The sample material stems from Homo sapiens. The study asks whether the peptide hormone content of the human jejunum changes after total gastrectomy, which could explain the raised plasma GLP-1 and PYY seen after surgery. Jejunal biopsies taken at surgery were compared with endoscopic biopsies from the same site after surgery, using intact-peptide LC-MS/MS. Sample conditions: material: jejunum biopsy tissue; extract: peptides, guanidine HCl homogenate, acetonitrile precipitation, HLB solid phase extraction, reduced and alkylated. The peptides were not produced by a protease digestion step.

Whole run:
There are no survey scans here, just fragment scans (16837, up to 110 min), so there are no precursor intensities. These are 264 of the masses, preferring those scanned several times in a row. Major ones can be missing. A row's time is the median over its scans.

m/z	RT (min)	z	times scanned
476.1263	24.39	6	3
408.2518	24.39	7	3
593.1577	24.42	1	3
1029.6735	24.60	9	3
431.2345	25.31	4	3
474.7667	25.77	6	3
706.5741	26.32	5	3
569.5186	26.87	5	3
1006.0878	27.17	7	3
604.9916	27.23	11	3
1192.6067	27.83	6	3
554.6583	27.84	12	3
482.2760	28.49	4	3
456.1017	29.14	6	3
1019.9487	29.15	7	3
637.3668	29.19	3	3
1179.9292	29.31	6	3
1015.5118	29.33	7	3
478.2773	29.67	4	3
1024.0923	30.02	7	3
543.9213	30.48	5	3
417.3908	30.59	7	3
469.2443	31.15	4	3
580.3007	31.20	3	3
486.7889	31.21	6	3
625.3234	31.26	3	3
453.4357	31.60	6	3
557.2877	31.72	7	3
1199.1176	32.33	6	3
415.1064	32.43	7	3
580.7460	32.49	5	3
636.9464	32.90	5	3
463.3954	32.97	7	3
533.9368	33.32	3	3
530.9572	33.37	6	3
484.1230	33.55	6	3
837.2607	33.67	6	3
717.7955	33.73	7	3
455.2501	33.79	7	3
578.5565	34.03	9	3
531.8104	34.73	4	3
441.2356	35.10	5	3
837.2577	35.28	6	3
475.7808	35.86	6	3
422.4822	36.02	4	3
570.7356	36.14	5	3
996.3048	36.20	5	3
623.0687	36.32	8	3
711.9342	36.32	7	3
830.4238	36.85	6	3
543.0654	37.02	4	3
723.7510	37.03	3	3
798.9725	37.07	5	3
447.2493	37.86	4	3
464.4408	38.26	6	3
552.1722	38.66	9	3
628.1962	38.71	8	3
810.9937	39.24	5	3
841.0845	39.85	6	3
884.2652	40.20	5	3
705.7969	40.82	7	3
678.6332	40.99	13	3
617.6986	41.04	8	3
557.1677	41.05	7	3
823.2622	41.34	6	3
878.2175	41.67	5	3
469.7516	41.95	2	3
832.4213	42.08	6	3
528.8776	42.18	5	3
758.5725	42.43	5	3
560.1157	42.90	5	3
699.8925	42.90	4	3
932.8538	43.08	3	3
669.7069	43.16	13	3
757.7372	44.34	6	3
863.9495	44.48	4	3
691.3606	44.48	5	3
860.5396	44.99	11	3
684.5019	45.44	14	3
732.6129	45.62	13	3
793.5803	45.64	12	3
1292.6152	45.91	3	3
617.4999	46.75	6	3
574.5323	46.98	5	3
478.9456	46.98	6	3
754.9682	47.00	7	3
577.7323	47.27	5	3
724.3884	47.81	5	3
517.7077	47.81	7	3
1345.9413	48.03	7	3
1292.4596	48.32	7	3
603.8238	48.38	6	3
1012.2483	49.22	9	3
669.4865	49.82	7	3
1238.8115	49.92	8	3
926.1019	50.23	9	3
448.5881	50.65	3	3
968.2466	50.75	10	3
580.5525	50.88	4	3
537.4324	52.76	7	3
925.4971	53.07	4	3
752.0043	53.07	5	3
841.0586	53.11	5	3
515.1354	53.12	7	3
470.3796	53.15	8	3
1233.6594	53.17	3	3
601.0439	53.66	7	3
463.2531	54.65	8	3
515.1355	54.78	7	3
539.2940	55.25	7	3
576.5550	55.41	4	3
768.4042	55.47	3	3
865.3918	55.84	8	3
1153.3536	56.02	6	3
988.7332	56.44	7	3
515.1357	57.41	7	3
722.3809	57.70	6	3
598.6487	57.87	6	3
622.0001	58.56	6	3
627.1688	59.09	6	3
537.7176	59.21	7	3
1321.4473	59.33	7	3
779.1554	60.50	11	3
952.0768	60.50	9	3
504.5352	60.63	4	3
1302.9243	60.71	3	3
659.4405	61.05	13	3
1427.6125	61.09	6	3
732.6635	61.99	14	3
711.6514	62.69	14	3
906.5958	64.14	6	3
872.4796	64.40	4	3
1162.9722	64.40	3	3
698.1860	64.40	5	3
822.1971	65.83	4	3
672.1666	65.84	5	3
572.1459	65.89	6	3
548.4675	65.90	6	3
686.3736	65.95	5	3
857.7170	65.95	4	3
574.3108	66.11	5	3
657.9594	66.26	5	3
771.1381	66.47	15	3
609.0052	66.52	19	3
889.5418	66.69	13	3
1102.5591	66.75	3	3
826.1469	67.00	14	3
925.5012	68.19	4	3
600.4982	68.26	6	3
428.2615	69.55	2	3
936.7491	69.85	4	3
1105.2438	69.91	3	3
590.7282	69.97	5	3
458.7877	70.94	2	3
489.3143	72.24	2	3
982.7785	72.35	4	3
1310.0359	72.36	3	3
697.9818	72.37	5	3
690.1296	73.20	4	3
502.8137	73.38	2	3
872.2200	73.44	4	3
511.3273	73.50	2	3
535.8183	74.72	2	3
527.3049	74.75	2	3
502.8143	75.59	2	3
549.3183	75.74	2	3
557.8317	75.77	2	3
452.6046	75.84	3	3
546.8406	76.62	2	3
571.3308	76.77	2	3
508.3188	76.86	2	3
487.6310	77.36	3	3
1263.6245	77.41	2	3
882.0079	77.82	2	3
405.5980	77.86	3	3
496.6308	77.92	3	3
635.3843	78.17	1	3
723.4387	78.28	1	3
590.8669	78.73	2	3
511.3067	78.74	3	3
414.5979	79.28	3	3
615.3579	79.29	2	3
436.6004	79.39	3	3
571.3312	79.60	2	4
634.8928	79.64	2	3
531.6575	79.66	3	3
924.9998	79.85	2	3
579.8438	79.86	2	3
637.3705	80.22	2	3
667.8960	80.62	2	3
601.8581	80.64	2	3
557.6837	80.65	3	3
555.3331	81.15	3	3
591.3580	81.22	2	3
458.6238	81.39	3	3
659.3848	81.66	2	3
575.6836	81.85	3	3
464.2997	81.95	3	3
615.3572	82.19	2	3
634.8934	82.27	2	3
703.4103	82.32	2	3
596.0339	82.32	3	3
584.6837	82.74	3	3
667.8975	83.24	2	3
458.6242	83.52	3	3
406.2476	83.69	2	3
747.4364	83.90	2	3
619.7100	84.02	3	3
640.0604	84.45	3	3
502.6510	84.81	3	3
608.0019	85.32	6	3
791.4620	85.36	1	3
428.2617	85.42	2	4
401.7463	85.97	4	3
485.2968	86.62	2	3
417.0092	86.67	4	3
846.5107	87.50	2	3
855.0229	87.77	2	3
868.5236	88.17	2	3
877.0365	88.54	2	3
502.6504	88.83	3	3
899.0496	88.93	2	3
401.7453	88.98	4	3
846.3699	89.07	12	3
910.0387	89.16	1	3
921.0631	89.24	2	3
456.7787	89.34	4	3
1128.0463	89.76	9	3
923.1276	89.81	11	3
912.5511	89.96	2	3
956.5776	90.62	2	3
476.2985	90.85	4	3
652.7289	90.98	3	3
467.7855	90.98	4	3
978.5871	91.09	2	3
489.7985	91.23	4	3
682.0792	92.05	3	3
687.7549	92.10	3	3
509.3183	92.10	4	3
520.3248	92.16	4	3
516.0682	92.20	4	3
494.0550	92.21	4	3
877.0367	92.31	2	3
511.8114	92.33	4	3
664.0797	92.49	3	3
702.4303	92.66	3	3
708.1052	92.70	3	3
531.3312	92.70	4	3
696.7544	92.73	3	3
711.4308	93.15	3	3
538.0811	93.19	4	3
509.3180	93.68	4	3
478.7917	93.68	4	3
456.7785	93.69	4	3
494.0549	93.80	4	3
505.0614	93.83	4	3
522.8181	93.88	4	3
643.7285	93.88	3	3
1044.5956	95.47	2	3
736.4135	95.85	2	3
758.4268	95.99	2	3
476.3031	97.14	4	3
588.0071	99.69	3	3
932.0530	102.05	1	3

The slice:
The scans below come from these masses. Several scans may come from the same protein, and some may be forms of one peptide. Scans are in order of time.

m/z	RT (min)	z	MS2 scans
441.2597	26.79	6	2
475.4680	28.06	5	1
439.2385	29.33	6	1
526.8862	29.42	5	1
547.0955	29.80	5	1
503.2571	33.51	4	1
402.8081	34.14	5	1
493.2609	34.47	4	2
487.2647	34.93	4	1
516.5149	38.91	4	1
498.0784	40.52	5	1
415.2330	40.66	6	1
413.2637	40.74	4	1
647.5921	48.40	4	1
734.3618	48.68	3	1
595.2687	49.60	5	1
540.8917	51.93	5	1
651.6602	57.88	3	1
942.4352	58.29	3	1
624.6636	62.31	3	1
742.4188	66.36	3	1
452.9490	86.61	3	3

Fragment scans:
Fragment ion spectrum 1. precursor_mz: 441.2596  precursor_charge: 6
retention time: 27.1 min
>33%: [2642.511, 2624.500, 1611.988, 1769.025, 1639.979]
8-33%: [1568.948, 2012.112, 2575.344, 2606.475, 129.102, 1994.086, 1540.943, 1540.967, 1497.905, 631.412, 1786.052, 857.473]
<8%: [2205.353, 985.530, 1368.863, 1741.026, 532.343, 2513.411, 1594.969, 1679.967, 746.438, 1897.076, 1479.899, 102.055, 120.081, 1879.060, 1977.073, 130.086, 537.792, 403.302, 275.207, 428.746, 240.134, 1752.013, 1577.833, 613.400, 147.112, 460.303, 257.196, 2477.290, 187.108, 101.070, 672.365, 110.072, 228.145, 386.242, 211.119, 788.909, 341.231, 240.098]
Matched peaks:
101.070 immonium Q
102.055 immonium E
120.081 immonium F
129.102 y1-H2O
130.086 y1-NH3
147.112 y1
211.119 b2-NH3
228.145 b2
257.196 y2-H2O
275.207 y2
341.231 b3
403.302 y3
428.746 y7-H2O^2
532.343 y4
537.792 y9^2
613.400 y5-H2O
631.412 y5
746.438 y6
857.473 y7-NH3
985.530 y8-H2O
1368.863 b12
1479.899 b13-H2O
1497.905 b13
1540.943 a14
1568.948 b14
1611.988 a15
1639.979 b15
1741.026 a16
1769.025 b16
1879.060 b17-H2O
1897.076 b17
1994.086 b18-H2O
2012.112 b18
2642.511 prec
Matches: {"ARLFGIRAKRAKEAAEQDVEKKK": "near certain"}

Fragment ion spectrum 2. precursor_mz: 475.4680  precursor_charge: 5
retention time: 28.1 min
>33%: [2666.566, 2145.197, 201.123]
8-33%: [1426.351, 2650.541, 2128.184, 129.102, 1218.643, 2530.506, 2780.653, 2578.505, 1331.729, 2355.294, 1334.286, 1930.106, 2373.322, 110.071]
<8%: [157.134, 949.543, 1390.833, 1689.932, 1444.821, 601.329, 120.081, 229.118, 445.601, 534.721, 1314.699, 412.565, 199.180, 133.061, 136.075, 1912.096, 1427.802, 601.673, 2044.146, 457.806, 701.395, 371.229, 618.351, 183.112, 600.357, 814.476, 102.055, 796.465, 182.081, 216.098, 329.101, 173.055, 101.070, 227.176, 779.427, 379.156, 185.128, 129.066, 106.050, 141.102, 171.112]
Matched peaks:
101.070 immonium Q
110.071 immonium H
133.061 y1
173.055 y2-NH3
201.123 a2
229.118 b2
1218.643 y11
1314.699 y12-NH3
1331.729 y12
1444.821 y13
1912.096 y18-H2O
1930.106 y18
2044.146 y19
2128.184 y20-NH3
2145.197 y20
2373.322 prec
Matches: {"DLTNKATGKLIAQGRHTKHLGN": "very likely"}

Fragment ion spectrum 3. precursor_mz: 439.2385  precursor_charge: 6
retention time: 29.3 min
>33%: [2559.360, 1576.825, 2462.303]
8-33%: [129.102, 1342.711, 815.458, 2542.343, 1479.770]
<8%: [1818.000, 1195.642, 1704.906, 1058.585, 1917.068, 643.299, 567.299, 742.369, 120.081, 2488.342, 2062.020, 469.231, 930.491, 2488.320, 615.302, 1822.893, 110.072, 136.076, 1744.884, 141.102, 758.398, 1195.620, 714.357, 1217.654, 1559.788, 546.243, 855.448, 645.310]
Matched peaks:
110.072 immonium H
120.081 immonium F
141.102 a2
643.299 int. PSRNGM
815.458 y6
930.491 y7
1058.585 y8
1195.642 y9
1342.711 y10
1479.770 y11
1559.788 y12-NH3
1576.825 y12
1704.906 y13
1818.000 y14
1917.068 y15
2462.303 y20
2542.343 y21-NH3
2559.360 y21
Matches: {"APSRNGMVLKPHFHKDWQRRVA": "near certain"}

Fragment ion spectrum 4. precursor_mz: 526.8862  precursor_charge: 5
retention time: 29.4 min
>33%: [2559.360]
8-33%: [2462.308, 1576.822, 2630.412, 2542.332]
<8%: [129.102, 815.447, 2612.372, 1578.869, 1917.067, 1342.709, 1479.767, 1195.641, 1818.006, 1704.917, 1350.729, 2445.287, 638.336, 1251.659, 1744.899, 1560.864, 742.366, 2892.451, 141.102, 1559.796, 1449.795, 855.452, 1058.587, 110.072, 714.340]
Same neutral mass as scan 3, in a different charge state and at about the same time. The peaks in common include that scan's y10, y11, y12, y13, y14, y15, y20 and y21.
Matched peaks:
110.072 immonium H
141.102 a2
714.340 b7
1058.587 y8
1195.641 y9
1342.709 y10
1479.767 y11
1559.796 y12-NH3
1576.822 y12
1704.917 y13
1818.006 y14
1917.067 y15
2445.287 y20-NH3
2462.308 y20
2542.332 y21-NH3
2559.360 y21
2630.412 prec
Matches: {"APSRNGMVLKPHFHKDWQRRVA": "very likely"}

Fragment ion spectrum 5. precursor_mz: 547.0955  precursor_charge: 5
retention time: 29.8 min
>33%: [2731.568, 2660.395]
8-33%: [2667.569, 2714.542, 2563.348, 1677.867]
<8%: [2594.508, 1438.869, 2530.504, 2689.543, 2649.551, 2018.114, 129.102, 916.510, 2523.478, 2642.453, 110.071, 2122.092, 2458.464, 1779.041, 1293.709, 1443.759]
Relative to scan 4, the neutral mass is about 101.05 Da heavier. Shifted by that mass: scan 4's y10 to 1443.759 (y11 here), y12 to 1677.867 (y13 here), y15 to 2018.114 (y16 here), y20 to 2563.348 (y21 here), y21 to 2660.395 (y22 here).
Matched peaks:
110.071 immonium H
916.510 y7
1443.759 y11
1677.867 y13
2018.114 y16
2563.348 y21
2660.395 y22
Matches: {"APSRNGMVLKPHFHKDWQRRVAT": "very likely"}
Likely also present: HAKRVTIM[+15.9949]PKDIQLARRIRGERA [z=5] - b11 1293.709, y12 1438.869, y15 1779.041, y21 2523.478, y22 2594.508

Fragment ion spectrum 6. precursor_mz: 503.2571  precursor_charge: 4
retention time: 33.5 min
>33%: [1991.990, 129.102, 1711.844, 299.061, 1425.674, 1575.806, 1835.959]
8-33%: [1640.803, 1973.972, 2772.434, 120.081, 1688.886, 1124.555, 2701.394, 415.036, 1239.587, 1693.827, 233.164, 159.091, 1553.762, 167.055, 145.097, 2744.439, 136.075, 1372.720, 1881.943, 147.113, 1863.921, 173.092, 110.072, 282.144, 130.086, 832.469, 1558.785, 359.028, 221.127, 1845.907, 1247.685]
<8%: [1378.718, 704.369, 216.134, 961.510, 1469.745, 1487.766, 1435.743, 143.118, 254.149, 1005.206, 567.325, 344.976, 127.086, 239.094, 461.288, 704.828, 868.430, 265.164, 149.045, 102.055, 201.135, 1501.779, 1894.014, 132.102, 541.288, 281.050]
Matched peaks:
102.055 immonium E
129.102 y1-H2O
130.086 y1-NH3
136.075 immonium Y
147.113 y1
159.091 immonium W
282.144 b3-NH3
461.288 y3
567.325 b6-H2O
704.369 y5
704.828 y10-NH3^2
832.469 y6
868.430 b8-H2O
961.510 y7
1124.555 y8
1239.587 y9
1425.674 y10
1553.762 y11
1640.803 y12
1693.827 y13-H2O
1711.844 y13
1845.907 b15-H2O
1863.921 b15
1881.943 y15
Matches: {"QGLASKWDYEKNEWKK": "near certain"}

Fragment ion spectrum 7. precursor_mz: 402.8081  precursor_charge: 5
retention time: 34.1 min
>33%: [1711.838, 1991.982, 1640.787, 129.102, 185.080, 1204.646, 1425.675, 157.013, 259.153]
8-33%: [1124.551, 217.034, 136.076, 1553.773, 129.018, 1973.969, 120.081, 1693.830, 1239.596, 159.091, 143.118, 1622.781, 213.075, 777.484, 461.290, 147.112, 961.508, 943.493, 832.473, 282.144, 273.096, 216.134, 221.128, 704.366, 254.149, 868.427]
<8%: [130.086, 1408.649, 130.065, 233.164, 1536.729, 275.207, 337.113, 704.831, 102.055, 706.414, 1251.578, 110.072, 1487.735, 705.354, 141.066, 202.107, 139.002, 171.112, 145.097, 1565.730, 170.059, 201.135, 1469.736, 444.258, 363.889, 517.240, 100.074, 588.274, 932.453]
Same neutral mass as scan 6, in a different charge state. The peaks in common include that scan's y5, y6, y7, y9, y10, y11, y12 and y13.
Matched peaks:
102.055 immonium E
129.102 y1-H2O
130.086 y1-NH3
136.076 immonium Y
143.118 int. GL-CO
147.112 y1
159.091 immonium W
171.112 int. GL
216.134 int. SK
275.207 y2
282.144 b3-NH3
444.258 y3-NH3
461.290 y3
517.240 int. SKWD
704.366 y5
704.831 y10-NH3^2
832.473 y6
868.427 b8-H2O
932.453 b15^2
943.493 y7-H2O
961.508 y7
1239.596 y9
1408.649 y10-NH3
1425.675 y10
1536.729 y11-NH3
1553.773 y11
1622.781 y12-H2O
1640.787 y12
1693.830 y13-H2O
1711.838 y13
Matches: {"QGLASKWDYEKNEWKK": "near certain"}

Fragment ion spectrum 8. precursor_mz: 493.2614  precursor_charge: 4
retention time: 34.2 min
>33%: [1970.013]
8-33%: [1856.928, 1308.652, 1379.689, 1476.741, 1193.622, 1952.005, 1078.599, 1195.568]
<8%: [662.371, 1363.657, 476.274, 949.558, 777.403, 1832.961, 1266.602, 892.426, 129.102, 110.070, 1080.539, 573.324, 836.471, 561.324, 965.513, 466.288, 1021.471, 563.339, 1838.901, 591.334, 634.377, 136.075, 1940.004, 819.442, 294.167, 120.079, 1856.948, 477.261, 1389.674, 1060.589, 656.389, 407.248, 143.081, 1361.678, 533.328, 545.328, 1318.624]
Matched peaks:
110.070 immonium H
136.075 immonium Y
294.167 b2
407.248 b3
476.274 b4-H2O
477.261 b4-NH3
563.339 a5
573.324 b5-H2O
591.334 b5
634.377 a6
656.389 y5-NH3
662.371 b6
777.403 b7
819.442 y6-NH3
836.471 y6
892.426 b8
949.558 y7
1021.471 b9
1060.589 y8-H2O
1078.599 y8
1193.622 y9
1308.652 y10
1361.678 y11-H2O
1379.689 y11
1476.741 y12
1832.961 y15
1970.013 prec
Matches: {"HRLSPADDELYQRTRI": "near certain"}

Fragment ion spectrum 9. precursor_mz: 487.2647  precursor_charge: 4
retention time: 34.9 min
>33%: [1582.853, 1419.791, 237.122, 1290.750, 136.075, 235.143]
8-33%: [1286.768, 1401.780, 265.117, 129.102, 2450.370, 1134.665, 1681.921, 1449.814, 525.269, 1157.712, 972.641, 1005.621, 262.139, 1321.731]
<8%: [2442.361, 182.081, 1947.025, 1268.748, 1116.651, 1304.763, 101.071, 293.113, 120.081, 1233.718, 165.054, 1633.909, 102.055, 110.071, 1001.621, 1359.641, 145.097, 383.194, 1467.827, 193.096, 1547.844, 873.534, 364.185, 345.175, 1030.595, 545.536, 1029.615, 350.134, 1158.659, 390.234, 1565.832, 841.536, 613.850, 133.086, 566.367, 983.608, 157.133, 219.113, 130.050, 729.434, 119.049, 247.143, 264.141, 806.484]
Matched peaks:
102.055 immonium E
120.081 immonium F
136.075 immonium Y
237.122 a2
262.139 y2
265.117 b2
293.113 int. YE
350.134 int. YEG
364.185 b3
390.234 y3
806.484 y6
1005.621 y8
1116.651 y9-H2O
1134.665 y9
1233.718 y10
1290.750 y11
1401.780 y12-H2O
1419.791 y12
1565.832 y13-NH3
1582.853 y13
1681.921 y14
Matches: {"TYVYEGVEAKRIFKKD": "near certain"}

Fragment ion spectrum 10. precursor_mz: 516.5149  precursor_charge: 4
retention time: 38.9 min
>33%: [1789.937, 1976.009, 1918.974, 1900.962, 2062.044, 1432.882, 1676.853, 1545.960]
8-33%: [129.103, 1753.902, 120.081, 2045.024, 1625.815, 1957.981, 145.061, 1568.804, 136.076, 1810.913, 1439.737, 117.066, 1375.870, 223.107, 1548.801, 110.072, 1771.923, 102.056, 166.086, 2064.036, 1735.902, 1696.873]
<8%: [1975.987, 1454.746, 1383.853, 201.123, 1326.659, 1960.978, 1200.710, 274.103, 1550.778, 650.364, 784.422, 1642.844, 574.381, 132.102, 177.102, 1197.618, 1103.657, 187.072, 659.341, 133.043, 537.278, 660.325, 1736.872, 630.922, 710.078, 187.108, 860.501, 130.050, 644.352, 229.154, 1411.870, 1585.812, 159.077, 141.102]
Matched peaks:
102.056 immonium E
110.072 immonium H
117.066 a2
120.081 immonium F
145.061 b2
159.077 int. GE-CO
166.086 y1
187.072 int. GE
201.123 int. VT
223.107 y2
274.103 b3
659.341 y17^3
1676.853 y14
1771.923 y15-H2O
1789.937 y15
1900.962 y16-H2O
1918.974 y16
1957.981 y17-H2O
1976.009 y17
Matches: {"SGELEHVTRRTLSMDKGF": "very likely"}

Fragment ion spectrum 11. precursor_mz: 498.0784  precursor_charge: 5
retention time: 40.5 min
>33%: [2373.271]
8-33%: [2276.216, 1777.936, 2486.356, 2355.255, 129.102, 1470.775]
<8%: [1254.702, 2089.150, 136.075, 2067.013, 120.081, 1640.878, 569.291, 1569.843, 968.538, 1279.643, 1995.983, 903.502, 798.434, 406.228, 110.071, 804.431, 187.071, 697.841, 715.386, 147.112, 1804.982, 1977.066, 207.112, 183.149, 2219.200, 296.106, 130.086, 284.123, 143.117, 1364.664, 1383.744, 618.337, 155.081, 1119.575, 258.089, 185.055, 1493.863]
Matched peaks:
110.071 immonium H
129.102 y1-H2O
130.086 y1-NH3
136.075 immonium Y
147.112 y1
155.081 int. PG
183.149 a2
187.071 int. GE
284.123 int. PGE
406.228 y4
569.291 y5
798.434 y7
968.538 y9
1254.702 y12
1383.744 y13
1470.775 y14
1569.843 y15
1640.878 y16
1777.936 y17
1977.066 y19
2219.200 y21
2276.216 y22
2355.255 y23-H2O
2373.271 y23
2486.356 prec
Matches: {"LPGELAKHAVSEGTKAVTKYTSAK": "near certain"}

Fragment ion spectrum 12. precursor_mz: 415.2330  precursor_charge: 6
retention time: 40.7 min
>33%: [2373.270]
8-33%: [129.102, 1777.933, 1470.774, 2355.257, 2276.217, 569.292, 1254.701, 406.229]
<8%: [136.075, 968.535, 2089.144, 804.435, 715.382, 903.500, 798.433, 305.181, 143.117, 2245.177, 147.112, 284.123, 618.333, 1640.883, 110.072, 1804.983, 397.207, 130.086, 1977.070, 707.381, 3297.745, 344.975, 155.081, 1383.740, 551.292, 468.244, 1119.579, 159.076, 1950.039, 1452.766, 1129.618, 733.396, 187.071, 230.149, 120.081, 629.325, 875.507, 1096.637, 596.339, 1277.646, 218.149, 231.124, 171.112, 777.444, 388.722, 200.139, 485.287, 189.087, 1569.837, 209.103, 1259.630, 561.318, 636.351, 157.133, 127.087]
The same neutral mass as scan 11, in a different charge state and at about the same time. Shared peaks include scan 11's y13, y14, y15, y16, y17, y19, y22 and y23.
Matched peaks:
110.072 immonium H
127.087 int. PG-CO
129.102 y1-H2O
130.086 y1-NH3
136.075 immonium Y
143.117 int. AV-CO
147.112 y1
155.081 int. PG
159.076 int. GT
171.112 int. AV
187.071 int. GE
189.087 int. TS
200.139 y2-H2O
209.103 int. HA
218.149 y2
230.149 int. TK
284.123 int. PGE
305.181 y3
397.207 b4
406.229 y4
468.244 int. PGELA
569.292 y5
596.339 int. PGELAK
798.433 y7
968.535 y9
1096.637 y10
1254.701 y12
1383.740 y13
1452.766 y14-H2O
1470.774 y14
1569.837 y15
1640.883 y16
1777.933 y17
1977.070 y19
2276.217 y22
2355.257 y23-H2O
2373.270 y23
Matches: {"LPGELAKHAVSEGTKAVTKYTSAK": "near certain"}

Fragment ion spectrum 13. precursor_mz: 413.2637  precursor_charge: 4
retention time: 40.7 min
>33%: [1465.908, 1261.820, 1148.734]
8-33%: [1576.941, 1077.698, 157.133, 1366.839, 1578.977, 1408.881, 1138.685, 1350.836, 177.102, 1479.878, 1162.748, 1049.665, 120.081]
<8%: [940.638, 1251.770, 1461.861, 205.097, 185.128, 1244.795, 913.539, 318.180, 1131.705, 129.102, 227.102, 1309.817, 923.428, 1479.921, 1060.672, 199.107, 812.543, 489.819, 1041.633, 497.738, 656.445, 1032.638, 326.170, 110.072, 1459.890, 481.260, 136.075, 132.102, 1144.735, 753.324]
Matched peaks:
110.072 immonium H
120.081 immonium F
157.133 a2
177.102 int. GF-CO
185.128 b2
205.097 int. GF
318.180 int. LGF
656.445 y6
812.543 y7
940.638 y8
1060.672 y9-NH3
1077.698 y9
1131.705 y10-NH3
1148.734 y10
1244.795 y11-NH3
1261.820 y11
1408.881 y12
1465.908 y13
Matches: {"ALGFLAHKRGLLVRV": "near certain"}

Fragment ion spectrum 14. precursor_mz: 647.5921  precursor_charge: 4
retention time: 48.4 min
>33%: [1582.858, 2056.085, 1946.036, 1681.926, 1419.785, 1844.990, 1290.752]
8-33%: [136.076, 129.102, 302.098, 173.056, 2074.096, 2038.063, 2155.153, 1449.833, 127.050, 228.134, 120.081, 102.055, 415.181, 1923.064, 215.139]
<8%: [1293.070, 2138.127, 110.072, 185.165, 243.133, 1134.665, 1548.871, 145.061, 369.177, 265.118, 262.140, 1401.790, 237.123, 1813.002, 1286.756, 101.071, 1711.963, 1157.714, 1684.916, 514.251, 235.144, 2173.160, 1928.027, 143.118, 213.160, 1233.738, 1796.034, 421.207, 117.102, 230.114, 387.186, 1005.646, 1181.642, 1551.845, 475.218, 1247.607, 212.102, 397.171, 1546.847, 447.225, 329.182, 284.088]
Against scan 9, the neutral mass is about 641.31 Da heavier. Recurring here: that scan's y2, y9, y10, y11, y12, y13 and y14.
Matched peaks:
101.071 immonium Q
102.055 immonium E
120.081 immonium F
136.076 immonium Y
145.061 a2
173.056 b2
185.165 int. LV-CO
212.102 int. QT-H2O
213.160 int. LV
215.139 int. EL-CO
228.134 int. VQ
230.114 int. QT
237.123 int. TY-CO
243.133 int. EL
262.140 y2
265.118 int. TY
284.088 b3-H2O
302.098 b3
329.182 int. VQT
387.186 a4
397.171 b4-H2O
415.181 b4
514.251 b5
1134.665 y9
1233.738 y10
1290.752 y11
1401.790 y12-H2O
1419.785 y12
1582.858 y13
1681.926 y14
1844.990 y15
1928.027 y16-H2O
1946.036 y16
2056.085 y17-H2O
2074.096 y17
2155.153 y18-H2O
2173.160 y18
Matches: {"GDELVQTYVYEGVEAKRIFKKD": "near certain"}

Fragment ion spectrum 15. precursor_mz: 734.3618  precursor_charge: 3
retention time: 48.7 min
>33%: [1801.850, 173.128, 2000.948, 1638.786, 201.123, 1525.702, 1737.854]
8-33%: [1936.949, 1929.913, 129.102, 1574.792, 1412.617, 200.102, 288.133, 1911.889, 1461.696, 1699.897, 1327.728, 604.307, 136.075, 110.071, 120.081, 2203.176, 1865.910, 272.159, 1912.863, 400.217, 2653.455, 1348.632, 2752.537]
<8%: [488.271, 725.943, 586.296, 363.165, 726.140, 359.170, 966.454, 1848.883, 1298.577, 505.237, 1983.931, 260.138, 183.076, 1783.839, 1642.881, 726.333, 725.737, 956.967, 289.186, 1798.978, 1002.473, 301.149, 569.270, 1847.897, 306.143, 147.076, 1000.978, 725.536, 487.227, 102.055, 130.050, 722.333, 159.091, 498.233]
Matched peaks:
102.055 immonium E
136.075 immonium Y
173.128 a2
200.102 int. AQ
201.123 b2
272.159 b3
363.165 int. AQY
400.217 b4
1000.978 y18^2
1298.577 y12
1412.617 y13
1461.696 y14-CH4SO
1525.702 y14
1574.792 y15-CH4SO
1638.786 y15
1737.854 y16-CH4SO
1783.839 y16-H2O
1801.850 y16
1865.910 y17-CH4SO
1911.889 y17-H2O
1929.913 y17
1936.949 y18-CH4SO
1983.931 y18-NH3
2000.948 y18
Matches: {"SLAQYLINARLSSEKGM[+15.9949]GC[+57.0215]S": "very likely"}

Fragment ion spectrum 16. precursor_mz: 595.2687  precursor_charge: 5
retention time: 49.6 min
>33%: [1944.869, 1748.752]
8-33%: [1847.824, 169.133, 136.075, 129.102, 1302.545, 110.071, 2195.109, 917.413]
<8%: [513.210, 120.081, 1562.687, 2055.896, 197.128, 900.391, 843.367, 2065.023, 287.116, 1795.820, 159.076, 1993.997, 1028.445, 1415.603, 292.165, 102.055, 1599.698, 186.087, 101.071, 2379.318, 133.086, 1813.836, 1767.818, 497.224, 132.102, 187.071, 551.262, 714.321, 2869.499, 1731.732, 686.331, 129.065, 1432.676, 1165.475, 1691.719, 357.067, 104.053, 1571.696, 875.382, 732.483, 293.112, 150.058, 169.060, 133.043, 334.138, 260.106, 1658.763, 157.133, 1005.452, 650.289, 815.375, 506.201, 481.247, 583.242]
Matched peaks:
101.071 immonium Q
102.055 immonium E
104.053 immonium M
110.071 immonium H
120.081 immonium F
133.043 immonium C(cam)
136.075 immonium Y
150.058 y1
159.076 int. EG-CO
169.060 int. EG-H2O
169.133 int. PV-CO
186.087 int. GQ
187.071 int. EG
197.128 int. PV
260.106 int. VC[+57.0215]
287.116 y2
292.165 b2
293.112 int. YE
334.138 int. GEF
513.210 y4
551.262 b4
583.242 y9^2
686.331 a5
714.321 b5
815.375 a6
843.367 b6
900.391 b7
1005.452 y8
1028.445 b8
1165.475 y9
1302.545 y10
1562.687 y12
1691.719 y13
1731.732 y14-NH3
1748.752 y14
1847.824 y15
1944.869 y16
2055.896 y17-NH3
Matches: {"YKVC[+57.0215]YEGQPVGEFIHC[+57.0215]LQNHPEHM": "near certain"}

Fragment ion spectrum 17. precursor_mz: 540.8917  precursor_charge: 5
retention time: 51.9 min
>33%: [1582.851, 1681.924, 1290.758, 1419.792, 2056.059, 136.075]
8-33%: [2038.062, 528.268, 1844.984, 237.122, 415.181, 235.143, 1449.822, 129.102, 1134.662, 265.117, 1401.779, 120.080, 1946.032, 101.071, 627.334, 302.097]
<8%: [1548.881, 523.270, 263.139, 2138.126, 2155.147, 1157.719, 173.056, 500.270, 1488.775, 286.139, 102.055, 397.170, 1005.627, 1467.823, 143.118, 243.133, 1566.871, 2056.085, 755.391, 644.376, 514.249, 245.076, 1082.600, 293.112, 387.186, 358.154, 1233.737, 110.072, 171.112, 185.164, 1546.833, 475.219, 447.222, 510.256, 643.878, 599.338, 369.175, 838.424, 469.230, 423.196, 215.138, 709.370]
Relative to scan 14, the neutral mass is about 113.08 Da heavier. Recurring here: scan 14's y9, y10, y11, y12, y13, y14, y15 and y16. Moved by the same mass: scan 14's b2 to 286.139 (b3 here), b3 to 415.181 (b4 here), b4 to 528.268 (b5 here), b5 to 627.334 (b6 here).
Matched peaks:
101.071 immonium Q
102.055 immonium E
120.080 immonium F
136.075 immonium Y
143.118 a2
171.112 b2
173.056 int. GD
215.138 int. EL-CO
235.143 int. YV-CO
237.122 int. TY-CO
243.133 int. EL
245.076 int. DE
263.139 int. YV
265.117 int. TY
286.139 b3
293.112 int. YE
302.097 int. GDE
387.186 a4
397.170 b4-H2O
415.181 b4
500.270 a5
510.256 b5-H2O
528.268 b5
599.338 a6
627.334 b6
755.391 b7
838.424 b8-H2O
1005.627 y8
1134.662 y9
1233.737 y10
1290.758 y11
1401.779 y12-H2O
1419.792 y12
1582.851 y13
1681.924 y14
1844.984 y15
1946.032 y16
2056.085 y17-H2O
2155.147 y18-H2O
Matches: {"IGDELVQTYVYEGVEAKRIFKKD": "near certain"}

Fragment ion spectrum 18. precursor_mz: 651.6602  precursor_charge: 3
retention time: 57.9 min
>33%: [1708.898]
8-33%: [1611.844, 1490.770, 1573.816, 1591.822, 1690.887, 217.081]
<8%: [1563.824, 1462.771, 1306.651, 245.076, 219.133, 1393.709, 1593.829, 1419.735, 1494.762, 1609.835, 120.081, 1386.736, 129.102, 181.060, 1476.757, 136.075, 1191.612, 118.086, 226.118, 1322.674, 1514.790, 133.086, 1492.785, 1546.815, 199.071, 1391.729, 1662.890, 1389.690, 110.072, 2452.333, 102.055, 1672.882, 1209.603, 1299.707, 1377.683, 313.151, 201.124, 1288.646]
Matched peaks:
102.055 immonium E
118.086 y1
201.124 y2-H2O
217.081 a2
219.133 y2
226.118 int. PQ
245.076 b2
313.151 int. PQS
1299.707 y11
1386.736 y12
1514.790 y13
1593.829 y14-H2O
1611.844 y14
1690.887 y15-H2O
1708.898 y15
Matches: {"DEPPQSPWDRVKDLATV": "very likely"}

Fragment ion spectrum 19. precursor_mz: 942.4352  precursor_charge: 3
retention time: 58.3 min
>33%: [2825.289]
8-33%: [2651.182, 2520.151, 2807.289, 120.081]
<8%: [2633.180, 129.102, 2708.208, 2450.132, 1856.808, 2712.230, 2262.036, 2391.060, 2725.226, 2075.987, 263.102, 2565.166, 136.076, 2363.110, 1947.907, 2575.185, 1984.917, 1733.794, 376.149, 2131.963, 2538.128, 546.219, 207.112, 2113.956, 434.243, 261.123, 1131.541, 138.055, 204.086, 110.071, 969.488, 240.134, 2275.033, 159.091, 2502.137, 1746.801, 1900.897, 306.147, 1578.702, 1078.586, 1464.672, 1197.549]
Matched peaks:
120.081 immonium F
136.076 immonium Y
159.091 immonium W
261.123 b2
263.102 int. FD
306.147 y3
376.149 b3
434.243 y4
546.219 b5-H2O
969.488 y8
1131.541 y18^2
1464.672 b12
1578.702 b13
1733.794 y14
1856.808 b15
1947.907 y16
1984.917 b16
2075.987 y17
2113.956 b17-H2O
2131.963 b17
2363.110 y19
2450.132 y20
2502.137 b20-H2O
2520.151 b20
2565.166 y21
2633.180 b21-H2O
2651.182 b21
2708.208 b22
2712.230 y22
2825.289 prec
Matches: {"[+42.0106]-AFDSTWKVDRSENYDKFMEKMGV": "near certain"}

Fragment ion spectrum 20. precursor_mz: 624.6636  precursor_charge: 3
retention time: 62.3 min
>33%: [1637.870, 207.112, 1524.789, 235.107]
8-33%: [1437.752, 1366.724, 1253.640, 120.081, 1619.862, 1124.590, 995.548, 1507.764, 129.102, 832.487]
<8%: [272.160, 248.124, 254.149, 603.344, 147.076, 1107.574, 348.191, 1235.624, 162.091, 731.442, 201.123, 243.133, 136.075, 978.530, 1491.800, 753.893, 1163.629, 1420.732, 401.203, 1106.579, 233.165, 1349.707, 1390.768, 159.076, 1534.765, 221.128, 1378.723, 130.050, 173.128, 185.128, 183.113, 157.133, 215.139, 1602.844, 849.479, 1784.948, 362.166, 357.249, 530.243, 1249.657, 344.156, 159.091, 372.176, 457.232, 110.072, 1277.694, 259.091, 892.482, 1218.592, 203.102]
Matched peaks:
120.081 immonium F
130.050 y1-NH3
136.075 immonium Y
147.076 y1
157.133 int. AL-CO
159.076 int. SA
173.128 int. LS-CO
183.113 int. LS-H2O
185.128 int. AL
201.123 int. LS
207.112 a2
215.139 int. LE-CO
235.107 b2
243.133 int. LE
248.124 y2
254.149 int. LSA-H2O
259.091 int. EE
272.160 int. LSA
344.156 y3-H2O
348.191 b3
362.166 y3
372.176 int. LEE
401.203 int. SALE
603.344 y5
731.442 y6
753.893 y13-H2O^2
832.487 y7
978.530 y8-NH3
995.548 y8
1106.579 y9-H2O
1107.574 y9-NH3
1124.590 y9
1235.624 y10-H2O
1253.640 y10
1366.724 y11
1420.732 y12-NH3
1437.752 y12
1507.764 y13-NH3
1524.789 y13
1619.862 y14-H2O
1637.870 y14
1784.948 y15
Matches: {"SFLSALEEYTKKLNTQ": "near certain"}

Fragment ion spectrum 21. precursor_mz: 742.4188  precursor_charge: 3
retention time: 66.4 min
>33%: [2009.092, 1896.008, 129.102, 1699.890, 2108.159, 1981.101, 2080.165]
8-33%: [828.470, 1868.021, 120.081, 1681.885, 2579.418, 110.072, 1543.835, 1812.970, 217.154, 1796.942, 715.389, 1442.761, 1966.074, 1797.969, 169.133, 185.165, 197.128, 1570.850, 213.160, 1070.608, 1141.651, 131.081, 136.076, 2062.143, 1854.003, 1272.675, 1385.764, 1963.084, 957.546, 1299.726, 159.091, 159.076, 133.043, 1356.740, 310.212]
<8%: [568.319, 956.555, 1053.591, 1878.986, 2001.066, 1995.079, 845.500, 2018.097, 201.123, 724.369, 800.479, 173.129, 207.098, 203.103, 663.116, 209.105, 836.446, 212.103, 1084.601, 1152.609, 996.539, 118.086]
Matched peaks:
118.086 y1
120.081 immonium F
159.091 immonium W
169.133 int. PV-CO
185.165 int. VL-CO
197.128 int. PV
213.160 int. VL
217.154 y2
310.212 int. PVL
568.319 b6
715.389 b7
800.479 a8
828.470 b8
996.539 b18-NH3^2
1053.591 b10-NH3
1070.608 b10
1084.601 y9
1141.651 b11
1442.761 b13
1570.850 b14
1681.885 b15-H2O
1699.890 b15
1796.942 b16
1868.021 y17-NH3
1878.986 b17-NH3
1896.008 b17
1981.101 a18
2009.092 b18
2080.165 a19
2108.159 b19
Matches: {"[+42.0106]-AARVGAFLKNAWDKEPVLVV": "near certain"}

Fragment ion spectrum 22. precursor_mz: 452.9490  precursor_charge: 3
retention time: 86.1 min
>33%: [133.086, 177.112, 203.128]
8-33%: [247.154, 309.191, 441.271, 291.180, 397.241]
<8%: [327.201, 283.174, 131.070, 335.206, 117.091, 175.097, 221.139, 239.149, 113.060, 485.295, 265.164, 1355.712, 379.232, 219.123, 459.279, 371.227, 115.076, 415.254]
Matched peaks: no assignments
Matches: none found

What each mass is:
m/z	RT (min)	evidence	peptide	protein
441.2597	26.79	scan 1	ARLFGIRAKRAKEAAEQDVEKKK	RPL13
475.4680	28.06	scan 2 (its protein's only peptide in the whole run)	DLTNKATGKLIAQGRHTKHLGN	ACOT13 (rests on one peptide)
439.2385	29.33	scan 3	APSRNGMVLKPHFHKDWQRRVA	RPL13
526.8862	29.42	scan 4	APSRNGMVLKPHFHKDWQRRVA	RPL13
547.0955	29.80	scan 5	APSRNGMVLKPHFHKDWQRRVAT	RPL13
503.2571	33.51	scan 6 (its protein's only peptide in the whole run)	QGLASKWDYEKNEWKK	COX4I1 (rests on one peptide)
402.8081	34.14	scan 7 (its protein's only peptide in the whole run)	QGLASKWDYEKNEWKK	COX4I1 (rests on one peptide)
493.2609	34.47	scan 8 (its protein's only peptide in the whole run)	HRLSPADDELYQRTRI	NDUFAF3 (rests on one peptide)
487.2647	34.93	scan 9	TYVYEGVEAKRIFKKD	FABP2
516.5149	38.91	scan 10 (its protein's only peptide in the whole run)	SGELEHVTRRTLSMDKGF	PFKL (rests on one peptide)
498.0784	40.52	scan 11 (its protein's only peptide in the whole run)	LPGELAKHAVSEGTKAVTKYTSAK	H2BC11 (or a close relative) (rests on one peptide)
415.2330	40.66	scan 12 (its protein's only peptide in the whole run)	LPGELAKHAVSEGTKAVTKYTSAK	H2BC11 (or a close relative) (rests on one peptide)
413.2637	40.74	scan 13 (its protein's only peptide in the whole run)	ALGFLAHKRGLLVRV	MAOB (rests on one peptide)
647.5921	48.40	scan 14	GDELVQTYVYEGVEAKRIFKKD	FABP2
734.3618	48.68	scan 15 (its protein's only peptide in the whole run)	SLAQYLINARLSSEKGM[+15.9949]GC[+57.0215]S	PCBP1 (rests on one peptide)
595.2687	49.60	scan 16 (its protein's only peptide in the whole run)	YKVC[+57.0215]YEGQPVGEFIHC[+57.0215]LQNHPEHM	GPD1 (rests on one peptide)
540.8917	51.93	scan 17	IGDELVQTYVYEGVEAKRIFKKD	FABP2
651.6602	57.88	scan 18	DEPPQSPWDRVKDLATV	APOA1
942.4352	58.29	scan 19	[+42.0106]-AFDSTWKVDRSENYDKFMEKMGV	FABP2
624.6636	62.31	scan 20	SFLSALEEYTKKLNTQ	APOA1
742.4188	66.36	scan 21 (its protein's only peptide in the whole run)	[+42.0106]-AARVGAFLKNAWDKEPVLVV	NDUFA3 (rests on one peptide)
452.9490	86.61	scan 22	unknown	-

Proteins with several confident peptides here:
- Scans 1, 3, 4 and 5: 3 peptides of Large ribosomal subunit protein eL13 (RPL13, P26373). These scans cover residues 2-24 and 189-211 of its 211 residues.
- Scans 9, 14, 17 and 19: 4 peptides of Fatty acid-binding protein, intestinal (FABP2, P12104). These scans cover residues 2-24 and 110-132 of its 132 residues.
- Scans 18 and 20: 2 peptides of Apolipoprotein A-I (APOA1, P02647). These scans cover residues 25-41 and 252-267 of its 267 residues.